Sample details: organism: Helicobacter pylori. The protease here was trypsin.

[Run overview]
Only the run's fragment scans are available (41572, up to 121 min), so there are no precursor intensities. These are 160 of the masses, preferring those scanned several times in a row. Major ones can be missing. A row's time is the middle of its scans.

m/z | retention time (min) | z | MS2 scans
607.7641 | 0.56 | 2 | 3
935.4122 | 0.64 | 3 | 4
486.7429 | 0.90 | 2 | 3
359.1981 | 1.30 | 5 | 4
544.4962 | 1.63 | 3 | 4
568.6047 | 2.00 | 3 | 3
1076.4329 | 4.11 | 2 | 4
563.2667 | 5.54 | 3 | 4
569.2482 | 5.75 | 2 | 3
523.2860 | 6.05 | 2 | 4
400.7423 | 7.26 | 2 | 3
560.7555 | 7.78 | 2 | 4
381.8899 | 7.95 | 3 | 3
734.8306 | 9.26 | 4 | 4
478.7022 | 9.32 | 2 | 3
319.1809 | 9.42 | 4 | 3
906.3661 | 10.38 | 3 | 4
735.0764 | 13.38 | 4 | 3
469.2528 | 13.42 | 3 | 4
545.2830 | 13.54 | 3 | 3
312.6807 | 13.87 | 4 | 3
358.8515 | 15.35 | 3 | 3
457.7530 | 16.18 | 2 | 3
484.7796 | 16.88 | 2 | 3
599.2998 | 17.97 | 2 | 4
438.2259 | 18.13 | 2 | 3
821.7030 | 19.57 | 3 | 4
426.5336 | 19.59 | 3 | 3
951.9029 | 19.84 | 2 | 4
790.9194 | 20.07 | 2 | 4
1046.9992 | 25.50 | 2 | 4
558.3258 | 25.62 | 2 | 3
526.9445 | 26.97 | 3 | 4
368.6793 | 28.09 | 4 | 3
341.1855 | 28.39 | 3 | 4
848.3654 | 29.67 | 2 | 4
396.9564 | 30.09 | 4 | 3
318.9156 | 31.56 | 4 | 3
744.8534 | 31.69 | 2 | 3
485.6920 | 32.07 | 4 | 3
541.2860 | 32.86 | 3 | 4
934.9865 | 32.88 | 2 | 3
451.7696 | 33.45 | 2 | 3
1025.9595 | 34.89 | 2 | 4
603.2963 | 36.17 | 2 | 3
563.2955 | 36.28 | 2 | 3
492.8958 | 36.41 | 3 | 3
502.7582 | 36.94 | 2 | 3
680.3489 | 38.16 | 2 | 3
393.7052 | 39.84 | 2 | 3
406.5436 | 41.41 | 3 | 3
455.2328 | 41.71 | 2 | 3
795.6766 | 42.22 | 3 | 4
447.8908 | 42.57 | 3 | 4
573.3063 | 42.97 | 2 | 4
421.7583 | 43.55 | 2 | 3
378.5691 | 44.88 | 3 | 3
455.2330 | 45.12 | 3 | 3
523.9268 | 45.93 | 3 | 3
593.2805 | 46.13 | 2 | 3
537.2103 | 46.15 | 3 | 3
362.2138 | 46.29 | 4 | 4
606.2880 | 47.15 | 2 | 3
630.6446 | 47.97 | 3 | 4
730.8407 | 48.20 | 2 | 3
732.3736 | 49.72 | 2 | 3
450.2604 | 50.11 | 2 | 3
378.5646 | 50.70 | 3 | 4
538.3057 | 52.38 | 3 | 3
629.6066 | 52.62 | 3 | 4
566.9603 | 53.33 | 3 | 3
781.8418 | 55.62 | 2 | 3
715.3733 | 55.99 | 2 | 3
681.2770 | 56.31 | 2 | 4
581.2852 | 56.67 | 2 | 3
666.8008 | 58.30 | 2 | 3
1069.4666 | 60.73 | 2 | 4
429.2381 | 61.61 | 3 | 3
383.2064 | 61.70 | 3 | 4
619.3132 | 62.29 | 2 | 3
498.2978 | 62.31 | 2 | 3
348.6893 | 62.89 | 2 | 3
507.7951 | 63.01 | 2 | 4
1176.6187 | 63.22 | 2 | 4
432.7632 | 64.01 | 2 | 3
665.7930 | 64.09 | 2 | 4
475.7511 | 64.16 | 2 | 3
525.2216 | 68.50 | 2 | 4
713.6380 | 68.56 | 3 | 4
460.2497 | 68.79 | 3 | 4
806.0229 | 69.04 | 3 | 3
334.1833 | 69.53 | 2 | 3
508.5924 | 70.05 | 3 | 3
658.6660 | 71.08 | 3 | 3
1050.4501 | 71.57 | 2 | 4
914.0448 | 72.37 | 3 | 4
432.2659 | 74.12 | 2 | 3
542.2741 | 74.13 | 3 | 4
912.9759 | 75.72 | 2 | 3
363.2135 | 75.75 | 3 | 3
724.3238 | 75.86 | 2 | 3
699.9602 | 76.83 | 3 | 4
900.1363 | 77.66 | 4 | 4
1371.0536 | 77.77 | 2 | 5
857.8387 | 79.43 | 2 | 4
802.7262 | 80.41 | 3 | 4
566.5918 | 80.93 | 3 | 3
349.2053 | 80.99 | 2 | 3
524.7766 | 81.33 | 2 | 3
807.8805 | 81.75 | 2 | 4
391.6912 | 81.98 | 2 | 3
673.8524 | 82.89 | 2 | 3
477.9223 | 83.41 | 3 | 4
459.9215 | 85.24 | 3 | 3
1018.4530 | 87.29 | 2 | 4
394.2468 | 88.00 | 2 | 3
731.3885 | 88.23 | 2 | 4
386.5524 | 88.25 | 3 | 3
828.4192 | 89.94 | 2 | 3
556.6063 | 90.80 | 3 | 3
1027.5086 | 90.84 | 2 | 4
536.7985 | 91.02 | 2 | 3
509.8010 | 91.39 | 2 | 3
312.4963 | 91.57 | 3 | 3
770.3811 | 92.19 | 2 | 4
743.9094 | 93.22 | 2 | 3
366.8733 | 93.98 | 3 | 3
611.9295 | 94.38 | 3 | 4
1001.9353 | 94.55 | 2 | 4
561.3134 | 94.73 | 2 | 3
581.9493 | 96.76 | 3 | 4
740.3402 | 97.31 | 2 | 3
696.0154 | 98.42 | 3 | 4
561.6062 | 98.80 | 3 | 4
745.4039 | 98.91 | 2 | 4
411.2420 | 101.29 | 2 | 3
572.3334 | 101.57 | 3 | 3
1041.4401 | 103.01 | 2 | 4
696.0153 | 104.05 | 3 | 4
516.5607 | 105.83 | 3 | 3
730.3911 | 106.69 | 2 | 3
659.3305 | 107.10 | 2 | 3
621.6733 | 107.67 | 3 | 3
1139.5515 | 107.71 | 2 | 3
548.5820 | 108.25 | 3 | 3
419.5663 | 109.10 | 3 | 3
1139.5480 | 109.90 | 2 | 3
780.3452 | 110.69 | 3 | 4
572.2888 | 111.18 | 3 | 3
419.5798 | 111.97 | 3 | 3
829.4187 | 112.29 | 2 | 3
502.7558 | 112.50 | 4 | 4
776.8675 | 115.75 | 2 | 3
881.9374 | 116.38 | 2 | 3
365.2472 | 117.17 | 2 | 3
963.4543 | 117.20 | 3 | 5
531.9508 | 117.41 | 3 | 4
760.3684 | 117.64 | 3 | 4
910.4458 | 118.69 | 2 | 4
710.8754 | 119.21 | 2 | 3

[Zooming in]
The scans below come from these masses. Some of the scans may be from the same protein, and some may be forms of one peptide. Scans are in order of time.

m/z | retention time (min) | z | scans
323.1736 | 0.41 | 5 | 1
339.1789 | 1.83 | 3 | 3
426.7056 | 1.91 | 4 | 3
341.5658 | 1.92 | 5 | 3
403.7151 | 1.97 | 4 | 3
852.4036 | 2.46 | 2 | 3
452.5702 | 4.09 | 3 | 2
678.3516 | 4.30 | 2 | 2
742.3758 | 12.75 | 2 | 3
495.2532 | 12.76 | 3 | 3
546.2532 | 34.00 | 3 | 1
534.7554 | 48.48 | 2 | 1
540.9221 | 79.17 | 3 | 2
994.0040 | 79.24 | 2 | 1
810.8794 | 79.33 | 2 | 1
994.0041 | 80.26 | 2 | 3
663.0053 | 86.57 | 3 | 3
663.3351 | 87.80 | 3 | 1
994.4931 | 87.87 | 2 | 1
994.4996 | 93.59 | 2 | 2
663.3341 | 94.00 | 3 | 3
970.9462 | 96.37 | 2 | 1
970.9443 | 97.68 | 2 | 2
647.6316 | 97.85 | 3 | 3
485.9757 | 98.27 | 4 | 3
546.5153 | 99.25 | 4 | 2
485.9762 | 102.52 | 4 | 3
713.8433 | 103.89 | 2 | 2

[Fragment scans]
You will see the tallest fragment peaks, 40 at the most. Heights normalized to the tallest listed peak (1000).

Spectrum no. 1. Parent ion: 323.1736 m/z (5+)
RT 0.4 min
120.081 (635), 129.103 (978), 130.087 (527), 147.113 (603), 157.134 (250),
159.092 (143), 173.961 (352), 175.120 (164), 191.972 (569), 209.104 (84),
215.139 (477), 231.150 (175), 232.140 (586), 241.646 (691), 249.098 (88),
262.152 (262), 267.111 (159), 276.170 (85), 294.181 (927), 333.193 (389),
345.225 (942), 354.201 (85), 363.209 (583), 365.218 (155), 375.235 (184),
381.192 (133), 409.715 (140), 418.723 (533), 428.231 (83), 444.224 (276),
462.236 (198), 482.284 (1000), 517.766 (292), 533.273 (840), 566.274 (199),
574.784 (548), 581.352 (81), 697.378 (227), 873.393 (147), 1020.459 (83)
What each peak is: F immonium at 120.081 | y1-H2O at 129.103 | y1-NH3 at 130.087 | y1 at 147.113 | b2 at 276.170 | y2 at 294.181 | b3 at 333.193 | y3 at 365.218 | y7-NH3++ at 381.192 | b4-NH3 at 444.224 | b9++ at 517.766 | b10-NH3++ at 566.274 | b10++ at 574.784 | b6 at 697.378
Proposed peptide: KFGQVHHAENVAFK, probability 0.99

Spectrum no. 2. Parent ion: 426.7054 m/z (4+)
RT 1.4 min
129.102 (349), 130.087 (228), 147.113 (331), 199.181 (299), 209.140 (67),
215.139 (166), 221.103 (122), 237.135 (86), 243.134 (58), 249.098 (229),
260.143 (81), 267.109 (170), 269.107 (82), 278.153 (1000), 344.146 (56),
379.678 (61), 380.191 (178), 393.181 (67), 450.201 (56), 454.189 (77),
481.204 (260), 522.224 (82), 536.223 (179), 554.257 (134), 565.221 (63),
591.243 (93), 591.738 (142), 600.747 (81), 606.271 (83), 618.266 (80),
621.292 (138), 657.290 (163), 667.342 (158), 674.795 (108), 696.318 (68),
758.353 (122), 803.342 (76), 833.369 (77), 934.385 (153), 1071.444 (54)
What each peak is: y1-H2O at 129.102 | y1-NH3 at 130.087 | y1 at 147.113 | a2 at 199.181 | int(HV-CO) at 209.140 | int(IE-CO) at 215.139 | int(HV) at 237.135 | int(IE) at 243.134 | int(EH-H2O) at 249.098 | y2-H2O at 260.143 | int(EH) at 267.109 | int(HM) at 269.107 | y2 at 278.153 | int(VED) at 344.146 | y6++ at 379.678 | int(IEH) at 380.191 | y3 at 393.181 | y11+++ at 450.201 | int(HMNA) at 454.189 | int(HVED) at 481.204 | y4 at 522.224 | y10++ at 606.271 | y5 at 621.292 | y11++ at 674.795 | y6 at 758.353
Proposed peptide: IIEHMNAHHVEDMK, probability 0.99

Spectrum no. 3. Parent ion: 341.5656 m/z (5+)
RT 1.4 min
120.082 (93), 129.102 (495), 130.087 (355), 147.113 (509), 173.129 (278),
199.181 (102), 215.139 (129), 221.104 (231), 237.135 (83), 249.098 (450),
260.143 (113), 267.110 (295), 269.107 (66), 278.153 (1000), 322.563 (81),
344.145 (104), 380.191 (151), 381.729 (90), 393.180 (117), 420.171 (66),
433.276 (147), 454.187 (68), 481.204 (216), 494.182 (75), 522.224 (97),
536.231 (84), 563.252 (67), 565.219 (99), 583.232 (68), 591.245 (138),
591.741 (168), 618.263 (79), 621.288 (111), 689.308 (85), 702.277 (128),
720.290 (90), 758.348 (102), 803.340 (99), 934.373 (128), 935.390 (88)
The same neutral mass as scan 2, in a different charge state and at about the same time. Recurring here: scan 2's y1, y2, y3, y4, y5 and y6.
What each peak is: y1-H2O at 129.102 | y1-NH3 at 130.087 | y1 at 147.113 | a2 at 199.181 | y2-H2O at 260.143 | y2 at 278.153 | int(VED) at 344.145 | int(IEH) at 380.191 | y3 at 393.180 | int(HMNA) at 454.187 | int(HVED) at 481.204 | y4 at 522.224 | y5 at 621.288 | y6 at 758.348
Proposed peptide: IIEHMNAHHVEDMK, probability 0.90

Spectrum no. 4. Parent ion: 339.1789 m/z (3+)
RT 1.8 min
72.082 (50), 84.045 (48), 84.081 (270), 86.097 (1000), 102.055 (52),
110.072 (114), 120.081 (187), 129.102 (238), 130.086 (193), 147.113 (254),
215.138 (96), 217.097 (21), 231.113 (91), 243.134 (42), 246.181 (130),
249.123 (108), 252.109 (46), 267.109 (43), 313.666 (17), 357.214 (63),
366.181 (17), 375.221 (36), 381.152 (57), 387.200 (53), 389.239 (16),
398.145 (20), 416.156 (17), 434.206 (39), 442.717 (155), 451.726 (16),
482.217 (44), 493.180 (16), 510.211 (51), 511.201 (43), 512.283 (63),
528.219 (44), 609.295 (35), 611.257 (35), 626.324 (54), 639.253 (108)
What each peak is: V immonium at 72.082 | E-H2O immonium at 84.045 | K-NH3 immonium at 84.081 | L/I immonium at 86.097 | E immonium at 102.055 | H immonium at 110.072 | F immonium at 120.081 | y1-H2O at 129.102 | y1-NH3 at 130.086 | y1 at 147.113 | a2 at 215.138 | b2 at 243.134 | y2 at 246.181 | int(NH) at 252.109 | int(HE) at 267.109 | y5++ at 313.666 | y3-H2O at 357.214 | y3 at 375.221 | int(NHE) at 381.152 | y6++ at 387.200 | y7-H2O++ at 442.717 | y7++ at 451.726 | y4 at 512.283 | int(EFNH) at 528.219 | y5-NH3 at 609.295 | y5 at 626.324
Proposed peptide: IEFNHEVK, probability 0.99

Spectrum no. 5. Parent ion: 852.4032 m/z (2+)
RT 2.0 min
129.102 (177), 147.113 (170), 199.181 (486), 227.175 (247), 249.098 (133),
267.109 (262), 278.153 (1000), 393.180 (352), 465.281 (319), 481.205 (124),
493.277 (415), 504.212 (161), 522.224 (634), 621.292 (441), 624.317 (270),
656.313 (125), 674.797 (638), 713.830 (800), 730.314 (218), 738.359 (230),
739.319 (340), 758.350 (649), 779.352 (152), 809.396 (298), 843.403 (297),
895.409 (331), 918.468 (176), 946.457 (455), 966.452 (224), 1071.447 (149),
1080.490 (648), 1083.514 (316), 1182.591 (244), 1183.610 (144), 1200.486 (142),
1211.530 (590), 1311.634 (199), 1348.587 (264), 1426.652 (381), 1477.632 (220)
Same neutral mass as scan 3, at another charge. The peaks in common include that scan's y1, y2, y3, y4, y5 and y6.
What each peak is: y1-H2O at 129.102 | y1 at 147.113 | a2 at 199.181 | b2 at 227.175 | int(EH-H2O) at 249.098 | int(EH) at 267.109 | y2 at 278.153 | y3 at 393.180 | a4 at 465.281 | int(HVED) at 481.205 | b4 at 493.277 | y4-H2O at 504.212 | y4 at 522.224 | y5 at 621.292 | b5 at 624.317 | b11++ at 656.313 | y11++ at 674.797 | b12++ at 713.830 | y12-H2O++ at 730.314 | b6 at 738.359 | y12++ at 739.319 | y6 at 758.350 | b13++ at 779.352 | b7 at 809.396 | p-H2O++ at 843.403 | y7 at 895.409 | a8 at 918.468 | b8 at 946.457 | y8 at 966.452 | y9 at 1080.490 | b9 at 1083.514 | b10 at 1182.591 | y10 at 1211.530 | b11 at 1311.634 | y11 at 1348.587 | b12 at 1426.652 | y12 at 1477.632
Proposed peptide: IIEHMNAHHVEDMK, probability 0.99

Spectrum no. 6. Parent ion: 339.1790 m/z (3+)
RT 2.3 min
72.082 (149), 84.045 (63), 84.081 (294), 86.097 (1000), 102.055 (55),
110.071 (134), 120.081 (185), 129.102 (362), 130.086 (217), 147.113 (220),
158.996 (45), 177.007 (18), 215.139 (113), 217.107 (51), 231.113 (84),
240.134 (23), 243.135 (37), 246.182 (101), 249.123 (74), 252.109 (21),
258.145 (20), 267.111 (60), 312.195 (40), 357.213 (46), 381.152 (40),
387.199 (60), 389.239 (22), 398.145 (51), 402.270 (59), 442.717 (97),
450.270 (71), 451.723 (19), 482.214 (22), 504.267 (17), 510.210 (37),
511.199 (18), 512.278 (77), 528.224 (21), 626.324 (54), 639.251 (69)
Same precursor as scan 4. The peaks in common include scan 4's b2, y1, y2, y4, y5, y6++ and y7++.
What each peak is: V immonium at 72.082 | E-H2O immonium at 84.045 | K-NH3 immonium at 84.081 | L/I immonium at 86.097 | E immonium at 102.055 | H immonium at 110.071 | F immonium at 120.081 | y1-H2O at 129.102 | y1-NH3 at 130.086 | y1 at 147.113 | a2 at 215.139 | b2 at 243.135 | y2 at 246.182 | int(NH) at 252.109 | int(HE) at 267.111 | y3-H2O at 357.213 | int(NHE) at 381.152 | y6++ at 387.199 | y7-H2O++ at 442.717 | y7++ at 451.723 | y4 at 512.278 | int(EFNH) at 528.224 | y5 at 626.324
Proposed peptide: IEFNHEVK, probability 0.99

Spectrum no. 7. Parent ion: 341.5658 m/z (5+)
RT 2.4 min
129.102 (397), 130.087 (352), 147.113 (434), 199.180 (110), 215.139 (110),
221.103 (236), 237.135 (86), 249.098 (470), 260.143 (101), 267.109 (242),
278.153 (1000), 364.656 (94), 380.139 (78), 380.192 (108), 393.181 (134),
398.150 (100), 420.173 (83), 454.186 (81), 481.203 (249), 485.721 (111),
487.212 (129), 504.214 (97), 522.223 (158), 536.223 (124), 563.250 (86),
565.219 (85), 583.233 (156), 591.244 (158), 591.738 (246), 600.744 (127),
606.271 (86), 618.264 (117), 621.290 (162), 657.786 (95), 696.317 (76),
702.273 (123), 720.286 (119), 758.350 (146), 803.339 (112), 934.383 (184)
Same neutral mass as scan 2, in a different charge state. Recurring here: scan 2's y1, y2, y3, y4, y5, y6 and y10++.
What each peak is: y1-H2O at 129.102 | y1-NH3 at 130.087 | y1 at 147.113 | a2 at 199.180 | y2-H2O at 260.143 | y2 at 278.153 | int(EHM-H2O) at 380.139 | int(IEH) at 380.192 | y3 at 393.181 | int(EHM) at 398.150 | int(HMNA) at 454.186 | int(HVED) at 481.203 | y4-H2O at 504.214 | y4 at 522.223 | y10++ at 606.271 | y5 at 621.290 | y6 at 758.350
Proposed peptide: IIEHMNAHHVEDMK, probability 0.99

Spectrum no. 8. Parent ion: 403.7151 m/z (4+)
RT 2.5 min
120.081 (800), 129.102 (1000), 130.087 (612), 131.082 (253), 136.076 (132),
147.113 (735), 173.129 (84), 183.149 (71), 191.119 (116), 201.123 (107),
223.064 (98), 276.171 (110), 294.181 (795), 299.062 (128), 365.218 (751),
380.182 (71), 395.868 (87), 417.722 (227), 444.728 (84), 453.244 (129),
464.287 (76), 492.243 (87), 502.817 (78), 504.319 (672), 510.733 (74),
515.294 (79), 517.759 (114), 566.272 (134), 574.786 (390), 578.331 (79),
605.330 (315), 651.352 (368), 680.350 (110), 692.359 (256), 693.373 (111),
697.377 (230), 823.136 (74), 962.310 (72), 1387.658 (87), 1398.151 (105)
Same neutral mass as scan 1, in a different charge state, but 2 min later. The peaks in common include scan 1's b2, b6, b9++, b10++, y1, y2 and y3.
What each peak is: F immonium at 120.081 | y1-H2O at 129.102 | y1-NH3 at 130.087 | y1 at 147.113 | b2 at 276.171 | y2 at 294.181 | y3 at 365.218 | b7++ at 417.722 | b8-NH3++ at 444.728 | b8++ at 453.244 | y4 at 464.287 | b9++ at 517.759 | b10-NH3++ at 566.272 | b10++ at 574.786 | y5 at 578.331 | b6-NH3 at 680.350 | b6 at 697.377
Proposed peptide: KFGQVHHAENVAFK, probability 0.99

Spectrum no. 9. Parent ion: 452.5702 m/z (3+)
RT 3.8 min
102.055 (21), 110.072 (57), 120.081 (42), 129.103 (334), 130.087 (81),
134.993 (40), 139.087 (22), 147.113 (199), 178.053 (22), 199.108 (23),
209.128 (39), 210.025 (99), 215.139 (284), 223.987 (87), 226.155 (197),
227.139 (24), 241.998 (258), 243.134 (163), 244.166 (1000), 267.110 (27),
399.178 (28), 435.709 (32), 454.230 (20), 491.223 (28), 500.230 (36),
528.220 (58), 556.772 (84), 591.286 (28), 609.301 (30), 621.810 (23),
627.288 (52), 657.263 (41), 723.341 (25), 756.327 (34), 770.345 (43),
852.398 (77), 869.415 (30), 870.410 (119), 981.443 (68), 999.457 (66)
Against scan 6, this peptide measures about 340.17 Da heavier. The peaks in common include scan 6's b2 and y1. Shifted by that mass, divided by the ion's charge: scan 6's y7++ to 621.810 (y10++ here).
What each peak is: E immonium at 102.055 | H immonium at 110.072 | F immonium at 120.081 | y1-H2O at 129.103 | y1-NH3 at 130.087 | y1 at 147.113 | a2 at 215.139 | y2-H2O at 226.155 | y2-NH3 at 227.139 | b2 at 243.134 | y2 at 244.166 | int(HE) at 267.110 | int(FNH) at 399.178 | int(EFNH) at 528.220 | b9++ at 556.772 | y10++ at 621.810 | b6 at 770.345 | b7 at 869.415
Proposed peptide: IEFNHEVKDPK, probability 0.99

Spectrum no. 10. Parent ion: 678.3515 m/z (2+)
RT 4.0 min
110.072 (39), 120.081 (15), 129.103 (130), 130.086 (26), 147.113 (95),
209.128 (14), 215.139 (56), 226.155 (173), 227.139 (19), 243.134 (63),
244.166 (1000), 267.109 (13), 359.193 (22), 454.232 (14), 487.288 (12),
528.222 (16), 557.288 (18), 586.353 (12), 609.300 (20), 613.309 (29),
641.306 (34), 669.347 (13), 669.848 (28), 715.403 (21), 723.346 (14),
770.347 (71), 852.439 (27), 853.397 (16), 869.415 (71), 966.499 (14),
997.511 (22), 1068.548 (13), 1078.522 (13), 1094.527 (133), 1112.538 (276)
Same neutral mass as scan 9, at another charge and at about the same time. Shared peaks include scan 9's b2, b6, b7, y1 and y2.
What each peak is: H immonium at 110.072 | F immonium at 120.081 | y1-H2O at 129.103 | y1-NH3 at 130.086 | y1 at 147.113 | a2 at 215.139 | y2-H2O at 226.155 | y2-NH3 at 227.139 | b2 at 243.134 | y2 at 244.166 | int(HE) at 267.109 | y3 at 359.193 | y4 at 487.288 | int(EFNH) at 528.222 | y9++ at 557.288 | y5 at 586.353 | a5 at 613.309 | b5 at 641.306 | p-H2O++ at 669.347 | y6 at 715.403 | b6 at 770.347 | b7 at 869.415 | y8 at 966.499 | b8 at 997.511 | b9-H2O at 1094.527 | b9 at 1112.538
Proposed peptide: IEFNHEVKDPK, probability 0.99

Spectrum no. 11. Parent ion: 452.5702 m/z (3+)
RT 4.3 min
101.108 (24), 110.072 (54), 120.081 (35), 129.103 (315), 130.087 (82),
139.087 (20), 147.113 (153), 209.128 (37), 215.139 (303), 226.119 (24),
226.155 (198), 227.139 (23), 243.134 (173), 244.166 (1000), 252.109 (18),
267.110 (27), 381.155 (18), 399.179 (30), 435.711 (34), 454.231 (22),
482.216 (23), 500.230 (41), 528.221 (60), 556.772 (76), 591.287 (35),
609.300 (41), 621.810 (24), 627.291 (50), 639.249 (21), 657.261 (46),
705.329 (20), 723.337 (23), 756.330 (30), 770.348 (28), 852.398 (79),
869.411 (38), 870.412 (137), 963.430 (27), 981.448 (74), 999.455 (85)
The same precursor as scan 9. Recurring here: scan 9's b2, b6, b7, b9++, y1, y2 and y10++.
What each peak is: K immonium at 101.108 | H immonium at 110.072 | F immonium at 120.081 | y1-H2O at 129.103 | y1-NH3 at 130.087 | y1 at 147.113 | a2 at 215.139 | y2-H2O at 226.155 | y2-NH3 at 227.139 | b2 at 243.134 | y2 at 244.166 | int(NH) at 252.109 | int(HE) at 267.110 | int(NHE) at 381.155 | int(FNH) at 399.179 | int(EFNH) at 528.221 | b9++ at 556.772 | y10++ at 621.810 | b6 at 770.348 | b7 at 869.411
Proposed peptide: IEFNHEVKDPK, probability 0.99

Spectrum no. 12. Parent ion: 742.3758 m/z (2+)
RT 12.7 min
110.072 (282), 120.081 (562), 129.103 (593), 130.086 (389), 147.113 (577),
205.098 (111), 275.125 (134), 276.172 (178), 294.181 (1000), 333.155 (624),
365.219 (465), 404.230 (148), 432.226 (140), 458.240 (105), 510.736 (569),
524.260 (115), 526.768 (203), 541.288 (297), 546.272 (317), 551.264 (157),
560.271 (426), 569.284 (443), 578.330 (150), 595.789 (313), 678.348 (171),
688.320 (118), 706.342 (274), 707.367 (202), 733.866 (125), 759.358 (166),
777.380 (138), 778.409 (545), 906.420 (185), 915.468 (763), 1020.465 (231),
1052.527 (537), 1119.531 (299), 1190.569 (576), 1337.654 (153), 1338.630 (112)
Relative to scan 8, the neutral mass is about 128.09 Da lighter. Shared peaks include that scan's y1, y2, y3 and y5. Moved by the same mass, divided by the ion's charge: scan 8's b6 to 569.284 (b5 here), b10++ to 510.736 (b9++ here).
What each peak is: H immonium at 110.072 | F immonium at 120.081 | y1-H2O at 129.103 | y1-NH3 at 130.086 | y1 at 147.113 | b2 at 205.098 | int(HH) at 275.125 | y2-H2O at 276.172 | y2 at 294.181 | b3 at 333.155 | y3 at 365.219 | a4 at 404.230 | b4 at 432.226 | y8++ at 458.240 | b9++ at 510.736 | y9++ at 526.768 | a5 at 541.288 | b10++ at 560.271 | b5 at 569.284 | y5 at 578.330 | b11++ at 595.789 | a6 at 678.348 | b6 at 706.342 | y6 at 707.367 | p-NH3++ at 733.866 | b7 at 777.380 | y7 at 778.409 | b8 at 906.420 | y8 at 915.468 | b9 at 1020.465 | y9 at 1052.527 | b10 at 1119.531 | b11 at 1190.569
Proposed peptide: FGQVHHAENVAFK, probability 0.99

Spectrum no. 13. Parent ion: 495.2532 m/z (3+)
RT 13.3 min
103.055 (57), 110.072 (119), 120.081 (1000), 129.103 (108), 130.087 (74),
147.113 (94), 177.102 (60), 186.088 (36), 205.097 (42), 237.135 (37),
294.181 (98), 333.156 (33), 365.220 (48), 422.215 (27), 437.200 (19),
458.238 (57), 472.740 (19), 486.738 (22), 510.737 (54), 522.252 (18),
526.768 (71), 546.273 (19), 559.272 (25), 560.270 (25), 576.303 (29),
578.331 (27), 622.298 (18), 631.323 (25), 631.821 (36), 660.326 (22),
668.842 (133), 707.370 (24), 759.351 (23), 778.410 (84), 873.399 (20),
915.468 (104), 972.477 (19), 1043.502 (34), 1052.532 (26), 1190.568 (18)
The same neutral mass as scan 12, in a different charge state. Shared peaks include scan 12's y3, y5, y6, y7, y8, y8++, y9 and y9++.
What each peak is: H immonium at 110.072 | F immonium at 120.081 | y1-H2O at 129.103 | y1-NH3 at 130.087 | y1 at 147.113 | a2 at 177.102 | int(GQ) at 186.088 | b2 at 205.097 | int(VH) at 237.135 | y2 at 294.181 | b3 at 333.156 | y3 at 365.220 | int(GQVH) at 422.215 | y8++ at 458.238 | b9++ at 510.737 | y9++ at 526.768 | b10++ at 560.270 | y10++ at 576.303 | y5 at 578.331 | y11-H2O++ at 631.323 | y11-NH3++ at 631.821 | y12++ at 668.842 | y6 at 707.370 | y7 at 778.410 | y8 at 915.468 | y9 at 1052.532 | b11 at 1190.568
Proposed peptide: FGQVHHAENVAFK, probability 0.99

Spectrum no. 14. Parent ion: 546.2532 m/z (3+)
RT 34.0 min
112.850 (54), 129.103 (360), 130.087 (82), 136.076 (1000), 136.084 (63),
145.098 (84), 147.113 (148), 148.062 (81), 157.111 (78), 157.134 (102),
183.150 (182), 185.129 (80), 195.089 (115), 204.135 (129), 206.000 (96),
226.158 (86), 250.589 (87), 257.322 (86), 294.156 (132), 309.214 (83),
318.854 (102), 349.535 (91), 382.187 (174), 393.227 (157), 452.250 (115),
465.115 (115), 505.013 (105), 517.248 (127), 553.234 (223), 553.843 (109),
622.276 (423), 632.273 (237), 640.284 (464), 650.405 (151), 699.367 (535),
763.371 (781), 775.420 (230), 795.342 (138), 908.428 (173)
What each peak is: y1-H2O at 129.103 | y1-NH3 at 130.087 | Y immonium at 136.076 | y1 at 147.113 | b2 at 195.089 | y2 at 204.135 | b3 at 294.156 | y7++ at 382.187 | b4 at 393.227 | y5 at 553.234 | b6-H2O at 622.276 | b6 at 640.284 | y7-CH4SO at 699.367 | y7 at 763.371
Proposed peptide: GHVVC[Carbamidomethyl]SYAPLM[Oxidation]SDGK, probability 0.99

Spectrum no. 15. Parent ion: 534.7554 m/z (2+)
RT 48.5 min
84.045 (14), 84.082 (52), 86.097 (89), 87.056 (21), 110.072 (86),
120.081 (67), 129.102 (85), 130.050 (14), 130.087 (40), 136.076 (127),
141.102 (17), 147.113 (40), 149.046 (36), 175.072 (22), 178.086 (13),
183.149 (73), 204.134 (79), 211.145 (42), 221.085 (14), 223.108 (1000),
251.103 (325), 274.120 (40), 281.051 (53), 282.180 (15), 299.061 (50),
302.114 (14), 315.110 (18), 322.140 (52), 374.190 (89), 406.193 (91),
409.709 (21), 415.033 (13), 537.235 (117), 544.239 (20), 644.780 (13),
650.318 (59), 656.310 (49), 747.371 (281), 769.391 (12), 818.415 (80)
What each peak is: K-NH3 immonium at 84.082 | L/I immonium at 86.097 | y1-H2O at 129.102 | y1-NH3 at 130.087 | Y immonium at 136.076 | y1 at 147.113 | int(PL-CO) at 183.149 | y2 at 204.134 | int(PL) at 211.145 | a2 at 223.108 | b2 at 251.103 | int(APL) at 282.180 | b3 at 322.140 | y7++ at 374.190 | y4 at 406.193 | y8++ at 409.709 | y5 at 537.235 | y6 at 650.318 | y7 at 747.371 | y8 at 818.415
Proposed peptide: SYAPLMSDGK, probability 0.99

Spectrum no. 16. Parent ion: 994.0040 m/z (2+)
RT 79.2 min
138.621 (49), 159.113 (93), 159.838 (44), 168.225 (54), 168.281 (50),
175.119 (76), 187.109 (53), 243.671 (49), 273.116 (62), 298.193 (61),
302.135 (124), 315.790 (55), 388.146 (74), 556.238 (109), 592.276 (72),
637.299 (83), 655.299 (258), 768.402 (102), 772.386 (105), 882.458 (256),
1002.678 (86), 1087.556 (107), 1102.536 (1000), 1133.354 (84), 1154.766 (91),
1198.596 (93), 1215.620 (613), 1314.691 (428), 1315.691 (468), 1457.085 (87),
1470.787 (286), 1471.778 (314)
What each peak is: a2 at 159.113 | y1 at 175.119 | b2 at 187.109 | b3 at 302.135 | int(DSQG) at 388.146 | b6-H2O at 556.238 | b7-H2O at 655.299 | y6 at 768.402 | b8 at 772.386 | y7 at 882.458 | b11-H2O at 1087.556 | y9 at 1102.536 | y10-NH3 at 1198.596 | y10 at 1215.620 | y11 at 1314.691 | y11 13C at 1315.691 | y13 at 1470.787
Proposed peptide: SVDSQGVVIGYNHNQTLR, probability 0.99

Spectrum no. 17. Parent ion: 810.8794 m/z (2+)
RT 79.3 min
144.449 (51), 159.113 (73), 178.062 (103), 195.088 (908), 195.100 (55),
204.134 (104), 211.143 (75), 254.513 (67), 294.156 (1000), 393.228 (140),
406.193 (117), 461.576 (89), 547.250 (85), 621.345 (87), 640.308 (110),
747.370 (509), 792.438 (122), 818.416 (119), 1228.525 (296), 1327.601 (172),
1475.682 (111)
Against scan 14, the neutral mass is about 15.99 Da lighter. The peaks in common include scan 14's b2, b3, b4 and y2. Shifted by that mass: scan 14's y7 to 747.370.
What each peak is: b2 at 195.088 | y2 at 204.134 | int(PL) at 211.143 | b3 at 294.156 | b4 at 393.228 | y4 at 406.193 | y7 at 747.370 | y11 at 1228.525 | y12 at 1327.601
Proposed peptide: GHVVC[Carbamidomethyl]SYAPLMSDGK, probability 0.99

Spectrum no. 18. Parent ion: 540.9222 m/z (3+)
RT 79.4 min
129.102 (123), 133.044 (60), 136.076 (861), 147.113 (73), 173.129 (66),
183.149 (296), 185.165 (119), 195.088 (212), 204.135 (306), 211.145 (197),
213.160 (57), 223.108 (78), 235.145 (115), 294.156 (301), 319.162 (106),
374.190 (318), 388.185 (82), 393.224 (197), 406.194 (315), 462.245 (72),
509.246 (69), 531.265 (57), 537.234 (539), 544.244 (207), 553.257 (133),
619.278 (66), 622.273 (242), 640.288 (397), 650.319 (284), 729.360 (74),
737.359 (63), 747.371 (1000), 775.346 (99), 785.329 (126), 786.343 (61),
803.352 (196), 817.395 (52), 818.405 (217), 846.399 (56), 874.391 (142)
Same neutral mass as scan 17, in a different charge state and at about the same time. Shared peaks include that scan's b2, b3, b4, y2, y4 and y7.
What each peak is: y1-H2O at 129.102 | C(cam) immonium at 133.044 | Y immonium at 136.076 | y1 at 147.113 | int(PL-CO) at 183.149 | b2 at 195.088 | y2 at 204.135 | int(PL) at 211.145 | b3 at 294.156 | y3 at 319.162 | y7++ at 374.190 | y4-H2O at 388.185 | b4 at 393.224 | y4 at 406.194 | y5 at 537.234 | int(PLMSD) at 544.244 | b5 at 553.257 | b6-H2O at 622.273 | b6 at 640.288 | y6 at 650.319 | y7-H2O at 729.360 | y7 at 747.371 | b7 at 803.352 | y8 at 818.405 | a8 at 846.399 | b8 at 874.391
Proposed peptide: GHVVC[Carbamidomethyl]SYAPLMSDGK, probability 0.99

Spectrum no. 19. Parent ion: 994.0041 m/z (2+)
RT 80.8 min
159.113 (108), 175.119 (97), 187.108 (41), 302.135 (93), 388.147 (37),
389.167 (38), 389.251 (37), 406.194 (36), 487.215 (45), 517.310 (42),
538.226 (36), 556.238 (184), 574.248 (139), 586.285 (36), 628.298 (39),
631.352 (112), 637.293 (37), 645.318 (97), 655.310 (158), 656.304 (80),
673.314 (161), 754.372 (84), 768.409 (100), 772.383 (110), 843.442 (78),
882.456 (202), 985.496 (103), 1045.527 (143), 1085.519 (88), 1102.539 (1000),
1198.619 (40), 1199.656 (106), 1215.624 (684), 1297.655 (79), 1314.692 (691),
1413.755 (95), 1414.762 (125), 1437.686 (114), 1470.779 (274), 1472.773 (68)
The same precursor as scan 16, but 2 min later. The peaks in common include that scan's b8, y1, y6, y7, y9, y10, y11 and y13.
What each peak is: a2 at 159.113 | y1 at 175.119 | b2 at 187.108 | b3 at 302.135 | int(DSQG) at 388.147 | b4 at 389.167 | y3 at 389.251 | y4 at 517.310 | b6-H2O at 556.238 | b6 at 574.248 | y5 at 631.352 | a7 at 645.318 | b7-H2O at 655.310 | b7 at 673.314 | b8-H2O at 754.372 | y6 at 768.409 | b8 at 772.383 | y15++ at 843.442 | y7 at 882.456 | p-NH3++ at 985.496 | y8 at 1045.527 | y9-NH3 at 1085.519 | y9 at 1102.539 | y10 at 1215.624 | y11-NH3 at 1297.655 | y11 at 1314.692 | y12 at 1413.755 | y12 13C at 1414.762 | y13 at 1470.779
Proposed peptide: SVDSQGVVIGYNHNQTLR, probability 0.99

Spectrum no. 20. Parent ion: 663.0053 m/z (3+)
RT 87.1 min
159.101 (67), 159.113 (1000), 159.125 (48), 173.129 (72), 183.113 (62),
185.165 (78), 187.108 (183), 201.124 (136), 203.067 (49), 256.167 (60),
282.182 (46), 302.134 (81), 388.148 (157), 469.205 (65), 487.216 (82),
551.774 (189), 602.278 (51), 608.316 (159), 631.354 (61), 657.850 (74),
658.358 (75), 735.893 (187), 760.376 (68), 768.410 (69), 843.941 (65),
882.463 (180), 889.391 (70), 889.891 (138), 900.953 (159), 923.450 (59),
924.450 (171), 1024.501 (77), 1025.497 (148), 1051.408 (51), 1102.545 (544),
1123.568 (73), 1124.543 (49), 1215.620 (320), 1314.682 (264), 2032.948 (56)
Same neutral mass as scan 19, in a different charge state, but 6 min later. Shared peaks include scan 19's b2, b3, y5, y6, y7, y9, y10 and y11.
What each peak is: a2 at 159.113 | b2 at 187.108 | int(DS) at 203.067 | int(GVV) at 256.167 | b3 at 302.134 | int(DSQG) at 388.148 | y9++ at 551.774 | y10++ at 608.316 | y5 at 631.354 | y11++ at 657.850 | y13++ at 735.893 | y6 at 768.410 | y7 at 882.463 | y16++ at 900.953 | y9 at 1102.545 | y10 at 1215.620 | y11 at 1314.682
Proposed peptide: SVDSQGVVIGYNHNQTLR, probability 0.99

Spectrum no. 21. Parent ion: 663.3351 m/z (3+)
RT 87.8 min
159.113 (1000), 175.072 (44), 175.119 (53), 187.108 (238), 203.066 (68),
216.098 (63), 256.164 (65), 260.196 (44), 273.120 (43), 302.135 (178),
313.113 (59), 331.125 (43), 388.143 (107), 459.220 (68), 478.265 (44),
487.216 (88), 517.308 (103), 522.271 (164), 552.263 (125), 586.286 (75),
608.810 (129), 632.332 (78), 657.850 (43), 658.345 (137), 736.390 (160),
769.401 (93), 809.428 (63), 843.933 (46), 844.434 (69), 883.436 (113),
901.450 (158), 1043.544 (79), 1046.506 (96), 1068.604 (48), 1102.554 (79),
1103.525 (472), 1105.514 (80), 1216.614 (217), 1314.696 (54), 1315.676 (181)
Against scan 20, this peptide measures about 0.99 Da heavier. Shared peaks include that scan's b2 and b3. Shifted by that mass, divided by the ion's charge: scan 20's y5 to 632.332, y6 to 769.401, y7 to 883.436, y9 to 1103.525, y9++ to 552.263.
What each peak is: a2 at 159.113 | int(DS-CO) at 175.072 | y1 at 175.119 | b2 at 187.108 | int(DS) at 203.066 | int(SQ) at 216.098 | int(GVV) at 256.164 | int(SQG) at 273.120 | b3 at 302.135 | int(DSQ-H2O) at 313.113 | int(DSQ) at 331.125 | y4 at 517.308 | y9++ at 552.263 | y10++ at 608.810 | y5 at 632.332 | y11++ at 658.345 | y13++ at 736.390 | y6 at 769.401 | y15++ at 843.933 | y15++ 13C at 844.434 | y7 at 883.436 | y16++ at 901.450 | y8 at 1046.506 | y9 at 1103.525 | y10 at 1216.614 | y11 at 1315.676
Proposed peptide: SVDSQGVVIGYNHN[Deamidated]QTLR, probability 0.95

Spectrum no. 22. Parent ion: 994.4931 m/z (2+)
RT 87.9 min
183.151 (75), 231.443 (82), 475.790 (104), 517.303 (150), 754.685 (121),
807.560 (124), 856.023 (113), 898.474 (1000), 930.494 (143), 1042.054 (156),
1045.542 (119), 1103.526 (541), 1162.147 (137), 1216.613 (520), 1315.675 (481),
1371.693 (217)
What each peak is: y4 at 517.303 | y9 at 1103.526 | y10 at 1216.613 | y11 at 1315.675
Proposed peptide: SVDSQGVVIGYNHN[Deamidated]QTLR, probability 0.45; or SVDSQGVVIGYN[Deamidated]HNQTLR, probability 0.10
These differ only in where the modification sits.

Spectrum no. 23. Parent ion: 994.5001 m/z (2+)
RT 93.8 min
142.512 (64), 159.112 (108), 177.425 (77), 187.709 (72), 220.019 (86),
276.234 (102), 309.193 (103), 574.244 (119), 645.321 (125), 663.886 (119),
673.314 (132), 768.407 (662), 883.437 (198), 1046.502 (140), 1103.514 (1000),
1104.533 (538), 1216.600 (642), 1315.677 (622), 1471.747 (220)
The same neutral mass as scan 21, in a different charge state, but 6 min later. A modification may sit on another residue here, which would move the fragments between the two sites. The peaks in common include scan 21's y7, y8, y9, y10 and y11.
What each peak is: a2 at 159.112 | b6 at 574.244 | a7 at 645.321 | b7 at 673.314 | y6 at 768.407 | y7 at 883.437 | y8 at 1046.502 | y9 at 1103.514 | y10 at 1216.600 | y11 at 1315.677 | y13 at 1471.747
Proposed peptide: SVDSQGVVIGYN[Deamidated]HNQTLR, probability 0.85

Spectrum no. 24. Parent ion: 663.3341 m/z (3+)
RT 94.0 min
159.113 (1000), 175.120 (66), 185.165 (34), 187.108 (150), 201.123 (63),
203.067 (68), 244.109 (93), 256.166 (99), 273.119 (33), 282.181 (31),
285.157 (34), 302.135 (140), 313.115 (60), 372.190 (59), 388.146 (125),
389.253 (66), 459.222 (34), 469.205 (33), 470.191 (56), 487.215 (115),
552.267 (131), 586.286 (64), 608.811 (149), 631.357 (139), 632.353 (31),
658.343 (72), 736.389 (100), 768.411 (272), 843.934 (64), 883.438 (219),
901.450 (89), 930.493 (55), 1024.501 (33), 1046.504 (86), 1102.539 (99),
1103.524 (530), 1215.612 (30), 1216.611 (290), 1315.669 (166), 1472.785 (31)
Same precursor as scan 21, but 6 min later. A modification may sit on another residue here, which would move the fragments between the two sites. Shared peaks include scan 21's y9++, y10, y10++, y11, y11++, y13++, y15++ and y16++.
What each peak is: a2 at 159.113 | y1 at 175.120 | b2 at 187.108 | int(DS) at 203.067 | int(GVV) at 256.166 | int(SQG) at 273.119 | int(QGV) at 285.157 | b3 at 302.135 | int(SQGV) at 372.190 | int(DSQG) at 388.146 | y3 at 389.253 | y9++ at 552.267 | y10++ at 608.811 | y5 at 631.357 | y11++ at 658.343 | y13++ at 736.389 | y6 at 768.411 | y15++ at 843.934 | y7 at 883.438 | y16++ at 901.450 | y8 at 1046.504 | y9 at 1103.524 | y10 at 1216.611 | y11 at 1315.669
Proposed peptide: SVDSQGVVIGYN[Deamidated]HNQTLR, probability 0.99

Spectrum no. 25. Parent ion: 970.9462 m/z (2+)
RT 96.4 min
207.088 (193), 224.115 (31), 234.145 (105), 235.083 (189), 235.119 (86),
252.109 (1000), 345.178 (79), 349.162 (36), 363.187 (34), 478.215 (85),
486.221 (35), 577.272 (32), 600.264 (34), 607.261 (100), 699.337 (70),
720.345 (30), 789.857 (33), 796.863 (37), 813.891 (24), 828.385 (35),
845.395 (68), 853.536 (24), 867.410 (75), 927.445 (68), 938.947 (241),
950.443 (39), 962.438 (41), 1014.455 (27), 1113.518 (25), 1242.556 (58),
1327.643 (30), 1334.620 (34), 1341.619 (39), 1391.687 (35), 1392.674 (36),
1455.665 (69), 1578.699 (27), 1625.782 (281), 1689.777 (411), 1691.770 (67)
What each peak is: a2 at 224.115 | y2 at 234.145 | b2-NH3 at 235.083 | int(PH) at 235.119 | b2 at 252.109 | y3-H2O at 345.178 | b3 at 349.162 | y3 at 363.187 | y4 at 478.215 | b4 at 486.221 | int(PHNVE) at 577.272 | b5 at 600.264 | y5 at 607.261 | b6 at 699.337 | y6 at 720.345 | b13++ at 789.857 | y13++ at 796.863 | b7 at 828.385 | y14++ at 845.395 | y7 at 867.410 | b8 at 927.445 | p-CH4SO++ at 938.947 | y8-CH4SO at 950.443 | p-NH3++ at 962.438 | y8 at 1014.455 | y9 at 1113.518 | y10 at 1242.556 | b11 at 1334.620 | y11 at 1341.619 | y12 at 1455.665 | b13 at 1578.699 | y14-CH4SO at 1625.782 | y14 at 1689.777
Proposed peptide: HNPHNVEVM[Oxidation]FLEDESK, probability 0.99

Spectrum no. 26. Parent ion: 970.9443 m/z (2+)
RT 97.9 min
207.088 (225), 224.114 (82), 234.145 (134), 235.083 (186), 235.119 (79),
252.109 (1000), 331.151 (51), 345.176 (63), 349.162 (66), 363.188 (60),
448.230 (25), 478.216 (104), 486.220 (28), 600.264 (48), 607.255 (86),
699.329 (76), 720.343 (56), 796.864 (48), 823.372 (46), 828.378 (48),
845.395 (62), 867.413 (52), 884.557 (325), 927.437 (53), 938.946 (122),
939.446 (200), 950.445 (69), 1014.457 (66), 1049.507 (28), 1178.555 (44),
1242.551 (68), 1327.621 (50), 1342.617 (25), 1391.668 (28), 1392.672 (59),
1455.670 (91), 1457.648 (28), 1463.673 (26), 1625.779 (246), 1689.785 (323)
Same precursor as scan 25, but 2 min later. Shared peaks include scan 25's y6, y7, y8, y10, y12, y13++, y14 and y14++.
What each peak is: a2 at 224.114 | y2 at 234.145 | b2-NH3 at 235.083 | int(PH) at 235.119 | b2 at 252.109 | b3-H2O at 331.151 | y3-H2O at 345.176 | b3 at 349.162 | y3 at 363.188 | int(PHNV) at 448.230 | y4 at 478.216 | b4 at 486.220 | b5 at 600.264 | y5 at 607.255 | b6 at 699.329 | y6 at 720.343 | y13++ at 796.864 | b7 at 828.378 | y14++ at 845.395 | y7 at 867.413 | b8 at 927.437 | p-CH4SO++ at 938.946 | p-CH4SO++ 13C at 939.446 | y8-CH4SO at 950.445 | y8 at 1014.457 | y10-CH4SO at 1178.555 | y10 at 1242.551 | y12-CH4SO at 1391.668 | y12 at 1455.670 | b12 at 1463.673 | y14-CH4SO at 1625.779 | y14 at 1689.785
Proposed peptide: HNPHNVEVM[Oxidation]FLEDESK, probability 0.99

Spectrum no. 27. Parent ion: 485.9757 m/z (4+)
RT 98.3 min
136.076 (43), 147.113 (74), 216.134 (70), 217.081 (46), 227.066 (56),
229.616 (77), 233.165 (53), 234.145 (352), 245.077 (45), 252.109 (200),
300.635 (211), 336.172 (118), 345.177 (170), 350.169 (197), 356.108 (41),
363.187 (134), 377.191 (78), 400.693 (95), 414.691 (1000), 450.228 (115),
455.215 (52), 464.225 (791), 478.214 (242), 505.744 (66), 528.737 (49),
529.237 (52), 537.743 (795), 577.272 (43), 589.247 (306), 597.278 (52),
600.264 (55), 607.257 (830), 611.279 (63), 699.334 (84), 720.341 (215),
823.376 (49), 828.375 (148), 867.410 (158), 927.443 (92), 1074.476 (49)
Same neutral mass as scan 26, in a different charge state and at about the same time. The peaks in common include scan 26's b7, b8, y2, y3, y4, y5, y6 and y7.
What each peak is: y1 at 147.113 | y2-H2O at 216.134 | int(ES) at 217.081 | int(ED-H2O) at 227.066 | y2 at 234.145 | int(ED) at 245.077 | b2 at 252.109 | b5++ at 300.635 | y3-H2O at 345.177 | b6++ at 350.169 | y3 at 363.187 | b7++ at 414.691 | b8-H2O++ at 455.215 | b8++ at 464.225 | y4 at 478.214 | b9-H2O++ at 528.737 | b9-H2O++ 13C at 529.237 | b9++ at 537.743 | int(PHNVE) at 577.272 | y5-H2O at 589.247 | b5 at 600.264 | y5 at 607.257 | b10++ at 611.279 | b6 at 699.334 | y6 at 720.341 | b7 at 828.375 | y7 at 867.410 | b8 at 927.443 | b9 at 1074.476
Proposed peptide: HNPHNVEVM[Oxidation]FLEDESK, probability 0.99

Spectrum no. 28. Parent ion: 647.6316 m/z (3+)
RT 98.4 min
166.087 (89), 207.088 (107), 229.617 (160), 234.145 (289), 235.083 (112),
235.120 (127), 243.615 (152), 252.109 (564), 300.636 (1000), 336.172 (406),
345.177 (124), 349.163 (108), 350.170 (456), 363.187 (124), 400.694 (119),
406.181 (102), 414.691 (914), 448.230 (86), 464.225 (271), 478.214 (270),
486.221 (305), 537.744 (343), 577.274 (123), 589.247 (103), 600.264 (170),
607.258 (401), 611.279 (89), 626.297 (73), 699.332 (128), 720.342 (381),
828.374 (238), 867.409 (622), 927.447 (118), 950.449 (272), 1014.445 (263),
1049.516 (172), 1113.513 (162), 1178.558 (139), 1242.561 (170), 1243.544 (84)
The same neutral mass as scan 27, in a different charge state and at about the same time. Shared peaks include scan 27's b9++, b10++, y2, y3, y4, y5, y6 and y7.
What each peak is: y2 at 234.145 | b2-NH3 at 235.083 | int(PH) at 235.120 | b4++ at 243.615 | b2 at 252.109 | b5++ at 300.636 | y3-H2O at 345.177 | b3 at 349.163 | b6++ at 350.170 | y3 at 363.187 | b7-NH3++ at 406.181 | b7++ at 414.691 | int(PHNV) at 448.230 | b8++ at 464.225 | y4 at 478.214 | b4 at 486.221 | b9++ at 537.744 | int(PHNVE) at 577.274 | y5-H2O at 589.247 | b5 at 600.264 | y5 at 607.258 | b10++ at 611.279 | p-CH4SO+++ at 626.297 | b6 at 699.332 | y6 at 720.342 | b7 at 828.374 | y7 at 867.409 | b8 at 927.447 | y8-CH4SO at 950.449 | y8 at 1014.445 | y9-CH4SO at 1049.516 | y9 at 1113.513 | y10-CH4SO at 1178.558 | y10 at 1242.561
Proposed peptide: HNPHNVEVM[Oxidation]FLEDESK, probability 0.99

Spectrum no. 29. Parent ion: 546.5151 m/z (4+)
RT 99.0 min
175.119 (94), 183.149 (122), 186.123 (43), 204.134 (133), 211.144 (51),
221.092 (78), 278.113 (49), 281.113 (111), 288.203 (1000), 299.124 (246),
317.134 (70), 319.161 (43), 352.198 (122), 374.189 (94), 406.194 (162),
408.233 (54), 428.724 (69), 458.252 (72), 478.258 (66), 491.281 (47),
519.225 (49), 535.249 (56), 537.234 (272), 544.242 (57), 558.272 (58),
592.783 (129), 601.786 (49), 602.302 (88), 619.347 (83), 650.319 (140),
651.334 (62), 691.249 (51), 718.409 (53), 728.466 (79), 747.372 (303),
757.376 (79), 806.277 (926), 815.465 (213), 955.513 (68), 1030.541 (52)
Against scan 18, this peptide measures about 562.29 Da heavier. Recurring here: that scan's y2, y3, y4, y5, y6, y7 and y7++. Shifted by that mass: scan 18's b2 to 757.376 (b7 here), b4 to 955.513 (b9 here).
What each peak is: y2-H2O at 186.123 | y2 at 204.134 | y3 at 319.161 | b3 at 352.198 | y7++ at 374.189 | y4 at 406.194 | b8++ at 428.724 | b9++ at 478.258 | y5-H2O at 519.225 | y5 at 537.234 | int(PLMSD) at 544.242 | b10++ at 558.272 | b11-H2O++ at 592.783 | b11++ at 601.786 | b6-H2O at 602.302 | y6 at 650.319 | y7 at 747.372 | b7 at 757.376 | b9 at 955.513
Proposed peptide: TLHPNGHVVC[Carbamidomethyl]SYAPLMSDGK, probability 0.99

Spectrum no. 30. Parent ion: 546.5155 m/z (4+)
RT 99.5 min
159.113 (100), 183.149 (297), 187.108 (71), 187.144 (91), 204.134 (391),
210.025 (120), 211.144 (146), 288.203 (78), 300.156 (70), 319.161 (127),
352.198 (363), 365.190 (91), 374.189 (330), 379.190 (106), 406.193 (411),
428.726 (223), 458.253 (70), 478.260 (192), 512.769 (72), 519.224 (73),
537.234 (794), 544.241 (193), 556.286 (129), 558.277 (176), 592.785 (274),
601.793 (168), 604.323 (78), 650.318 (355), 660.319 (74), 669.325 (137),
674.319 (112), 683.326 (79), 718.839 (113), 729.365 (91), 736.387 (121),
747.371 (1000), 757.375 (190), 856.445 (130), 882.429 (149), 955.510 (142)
The same precursor as scan 29. The peaks in common include scan 29's b11++, y2, y3, y4, y5, y6, y7 and y7++.
What each peak is: int(PL-CO) at 183.149 | y2-NH3 at 187.108 | a2 at 187.144 | y2 at 204.134 | int(PL) at 211.144 | y3 at 319.161 | b3 at 352.198 | y7++ at 374.189 | b7++ at 379.190 | y4 at 406.193 | b8++ at 428.726 | b9++ at 478.260 | y5-H2O at 519.224 | y5 at 537.234 | int(PLMSD) at 544.241 | b10++ at 558.277 | b11-H2O++ at 592.785 | b11++ at 601.793 | int(PNGHVV) at 604.323 | y6 at 650.318 | b12-H2O++ at 674.319 | b12++ at 683.326 | b13++ at 718.839 | y7-H2O at 729.365 | y7 at 747.371 | b7 at 757.375 | b8 at 856.445 | b9 at 955.510
Proposed peptide: TLHPNGHVVC[Carbamidomethyl]SYAPLMSDGK, probability 0.99

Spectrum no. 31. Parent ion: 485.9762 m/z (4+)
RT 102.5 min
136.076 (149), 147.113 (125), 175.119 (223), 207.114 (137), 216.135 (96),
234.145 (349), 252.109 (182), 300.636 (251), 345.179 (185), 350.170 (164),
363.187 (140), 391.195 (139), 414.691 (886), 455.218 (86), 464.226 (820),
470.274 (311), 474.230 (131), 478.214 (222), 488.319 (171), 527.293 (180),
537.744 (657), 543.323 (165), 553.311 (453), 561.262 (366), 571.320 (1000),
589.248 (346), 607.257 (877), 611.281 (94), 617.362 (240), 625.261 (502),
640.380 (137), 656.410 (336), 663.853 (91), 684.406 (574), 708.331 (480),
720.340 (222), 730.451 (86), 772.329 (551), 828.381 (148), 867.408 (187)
Same neutral mass as scan 26, at another charge, but 5 min later. Recurring here: scan 26's b2, b7, y2, y3, y4, y5, y6 and y7.
What each peak is: y1 at 147.113 | y2-H2O at 216.135 | y2 at 234.145 | b2 at 252.109 | b5++ at 300.636 | y3-H2O at 345.179 | b6++ at 350.170 | y3 at 363.187 | b7++ at 414.691 | b8-H2O++ at 455.218 | b8++ at 464.226 | y4 at 478.214 | b9++ at 537.744 | y5-H2O at 589.248 | y5 at 607.257 | b10++ at 611.281 | y6 at 720.340 | b7 at 828.381 | y7 at 867.408
Proposed peptide: HNPHNVEVM[Oxidation]FLEDESK, probability 0.99

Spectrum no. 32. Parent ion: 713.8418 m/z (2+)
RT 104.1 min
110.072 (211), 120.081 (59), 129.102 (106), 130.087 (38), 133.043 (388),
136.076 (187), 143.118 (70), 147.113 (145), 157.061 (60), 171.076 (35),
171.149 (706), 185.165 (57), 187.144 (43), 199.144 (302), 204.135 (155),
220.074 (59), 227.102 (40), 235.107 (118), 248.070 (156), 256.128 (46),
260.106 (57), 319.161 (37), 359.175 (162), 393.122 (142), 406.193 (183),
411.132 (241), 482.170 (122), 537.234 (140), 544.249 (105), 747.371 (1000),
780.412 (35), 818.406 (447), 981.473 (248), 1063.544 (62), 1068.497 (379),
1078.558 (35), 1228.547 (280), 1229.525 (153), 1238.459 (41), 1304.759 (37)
Compared with scan 17, the neutral mass is about 194.08 Da lighter. Recurring here: that scan's y2, y4 and y7.
What each peak is: y1-H2O at 129.102 | y1-NH3 at 130.087 | C(cam) immonium at 133.043 | Y immonium at 136.076 | y1 at 147.113 | a2 at 171.149 | b2 at 199.144 | y2 at 204.135 | int(C[Carbamidomethyl]S-CO) at 220.074 | int(YA) at 235.107 | int(C[Carbamidomethyl]S) at 248.070 | int(VC[Carbamidomethyl]) at 260.106 | y3 at 319.161 | b3 at 359.175 | int(C[Carbamidomethyl]SY-H2O) at 393.122 | y4 at 406.193 | int(C[Carbamidomethyl]SY) at 411.132 | int(C[Carbamidomethyl]SYA) at 482.170 | y5 at 537.234 | y7 at 747.371 | y8 at 818.406 | y9 at 981.473 | y10 at 1068.497
Proposed peptide: VVC[Carbamidomethyl]SYAPLMSDGK, probability 0.99

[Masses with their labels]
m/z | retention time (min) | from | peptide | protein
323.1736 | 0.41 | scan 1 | KFGQVHHAENVAFK | hugZ
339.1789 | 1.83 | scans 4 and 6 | IEFNHEVK | hugZ
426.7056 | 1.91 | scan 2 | IIEHMNAHHVEDMK | hugZ
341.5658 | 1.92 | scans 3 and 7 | IIEHMNAHHVEDMK | hugZ
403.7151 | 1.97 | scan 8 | KFGQVHHAENVAFK | hugZ
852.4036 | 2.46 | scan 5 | IIEHMNAHHVEDMK | hugZ
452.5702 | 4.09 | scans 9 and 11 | IEFNHEVKDPK | hugZ
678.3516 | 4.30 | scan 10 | IEFNHEVKDPK | hugZ
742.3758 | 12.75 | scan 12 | FGQVHHAENVAFK | hugZ
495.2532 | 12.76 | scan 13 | FGQVHHAENVAFK | hugZ
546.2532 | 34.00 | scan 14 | GHVVC[Carbamidomethyl]SYAPLM[Oxidation]SDGK | hugZ
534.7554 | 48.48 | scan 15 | SYAPLMSDGK | hugZ
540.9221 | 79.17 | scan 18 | GHVVC[Carbamidomethyl]SYAPLMSDGK | hugZ
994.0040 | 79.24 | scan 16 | SVDSQGVVIGYNHNQTLR | a variant or close relative of hugZ
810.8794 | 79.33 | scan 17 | GHVVC[Carbamidomethyl]SYAPLMSDGK | hugZ
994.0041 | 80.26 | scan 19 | SVDSQGVVIGYNHNQTLR | a variant or close relative of hugZ
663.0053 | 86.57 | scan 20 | SVDSQGVVIGYNHNQTLR | a variant or close relative of hugZ
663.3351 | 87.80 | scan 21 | SVDSQGVVIGYNHN[Deamidated]QTLR | a variant or close relative of hugZ
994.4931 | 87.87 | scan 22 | SVDSQGVVIGYNHN[Deamidated]QTLR (only a guess) | a variant or close relative of hugZ, if the peptide is right
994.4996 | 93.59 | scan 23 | SVDSQGVVIGYN[Deamidated]HNQTLR | a variant or close relative of hugZ
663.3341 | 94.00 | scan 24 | SVDSQGVVIGYN[Deamidated]HNQTLR | a variant or close relative of hugZ
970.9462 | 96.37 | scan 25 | HNPHNVEVM[Oxidation]FLEDESK | a variant or close relative of hugZ
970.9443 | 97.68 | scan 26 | HNPHNVEVM[Oxidation]FLEDESK | a variant or close relative of hugZ
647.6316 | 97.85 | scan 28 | HNPHNVEVM[Oxidation]FLEDESK | a variant or close relative of hugZ
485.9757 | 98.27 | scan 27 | HNPHNVEVM[Oxidation]FLEDESK | a variant or close relative of hugZ
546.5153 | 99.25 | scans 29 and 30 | TLHPNGHVVC[Carbamidomethyl]SYAPLMSDGK | hugZ
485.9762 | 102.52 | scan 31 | HNPHNVEVM[Oxidation]FLEDESK | a variant or close relative of hugZ
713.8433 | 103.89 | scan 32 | VVC[Carbamidomethyl]SYAPLMSDGK | hugZ

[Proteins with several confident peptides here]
- Scans 1, 2, 3, 4, 5, 6, 7, 8, 9, 10, 11, 12, 13, 14, 15, 16, 17, 18, 19, 20, 21, 23, 24, 25, 26, 27, 28, 29, 30, 31 and 32: 11 peptides of Heme oxygenase HugZ (hugZ, O25087) or of its close relatives. Scan 22 may belong here too.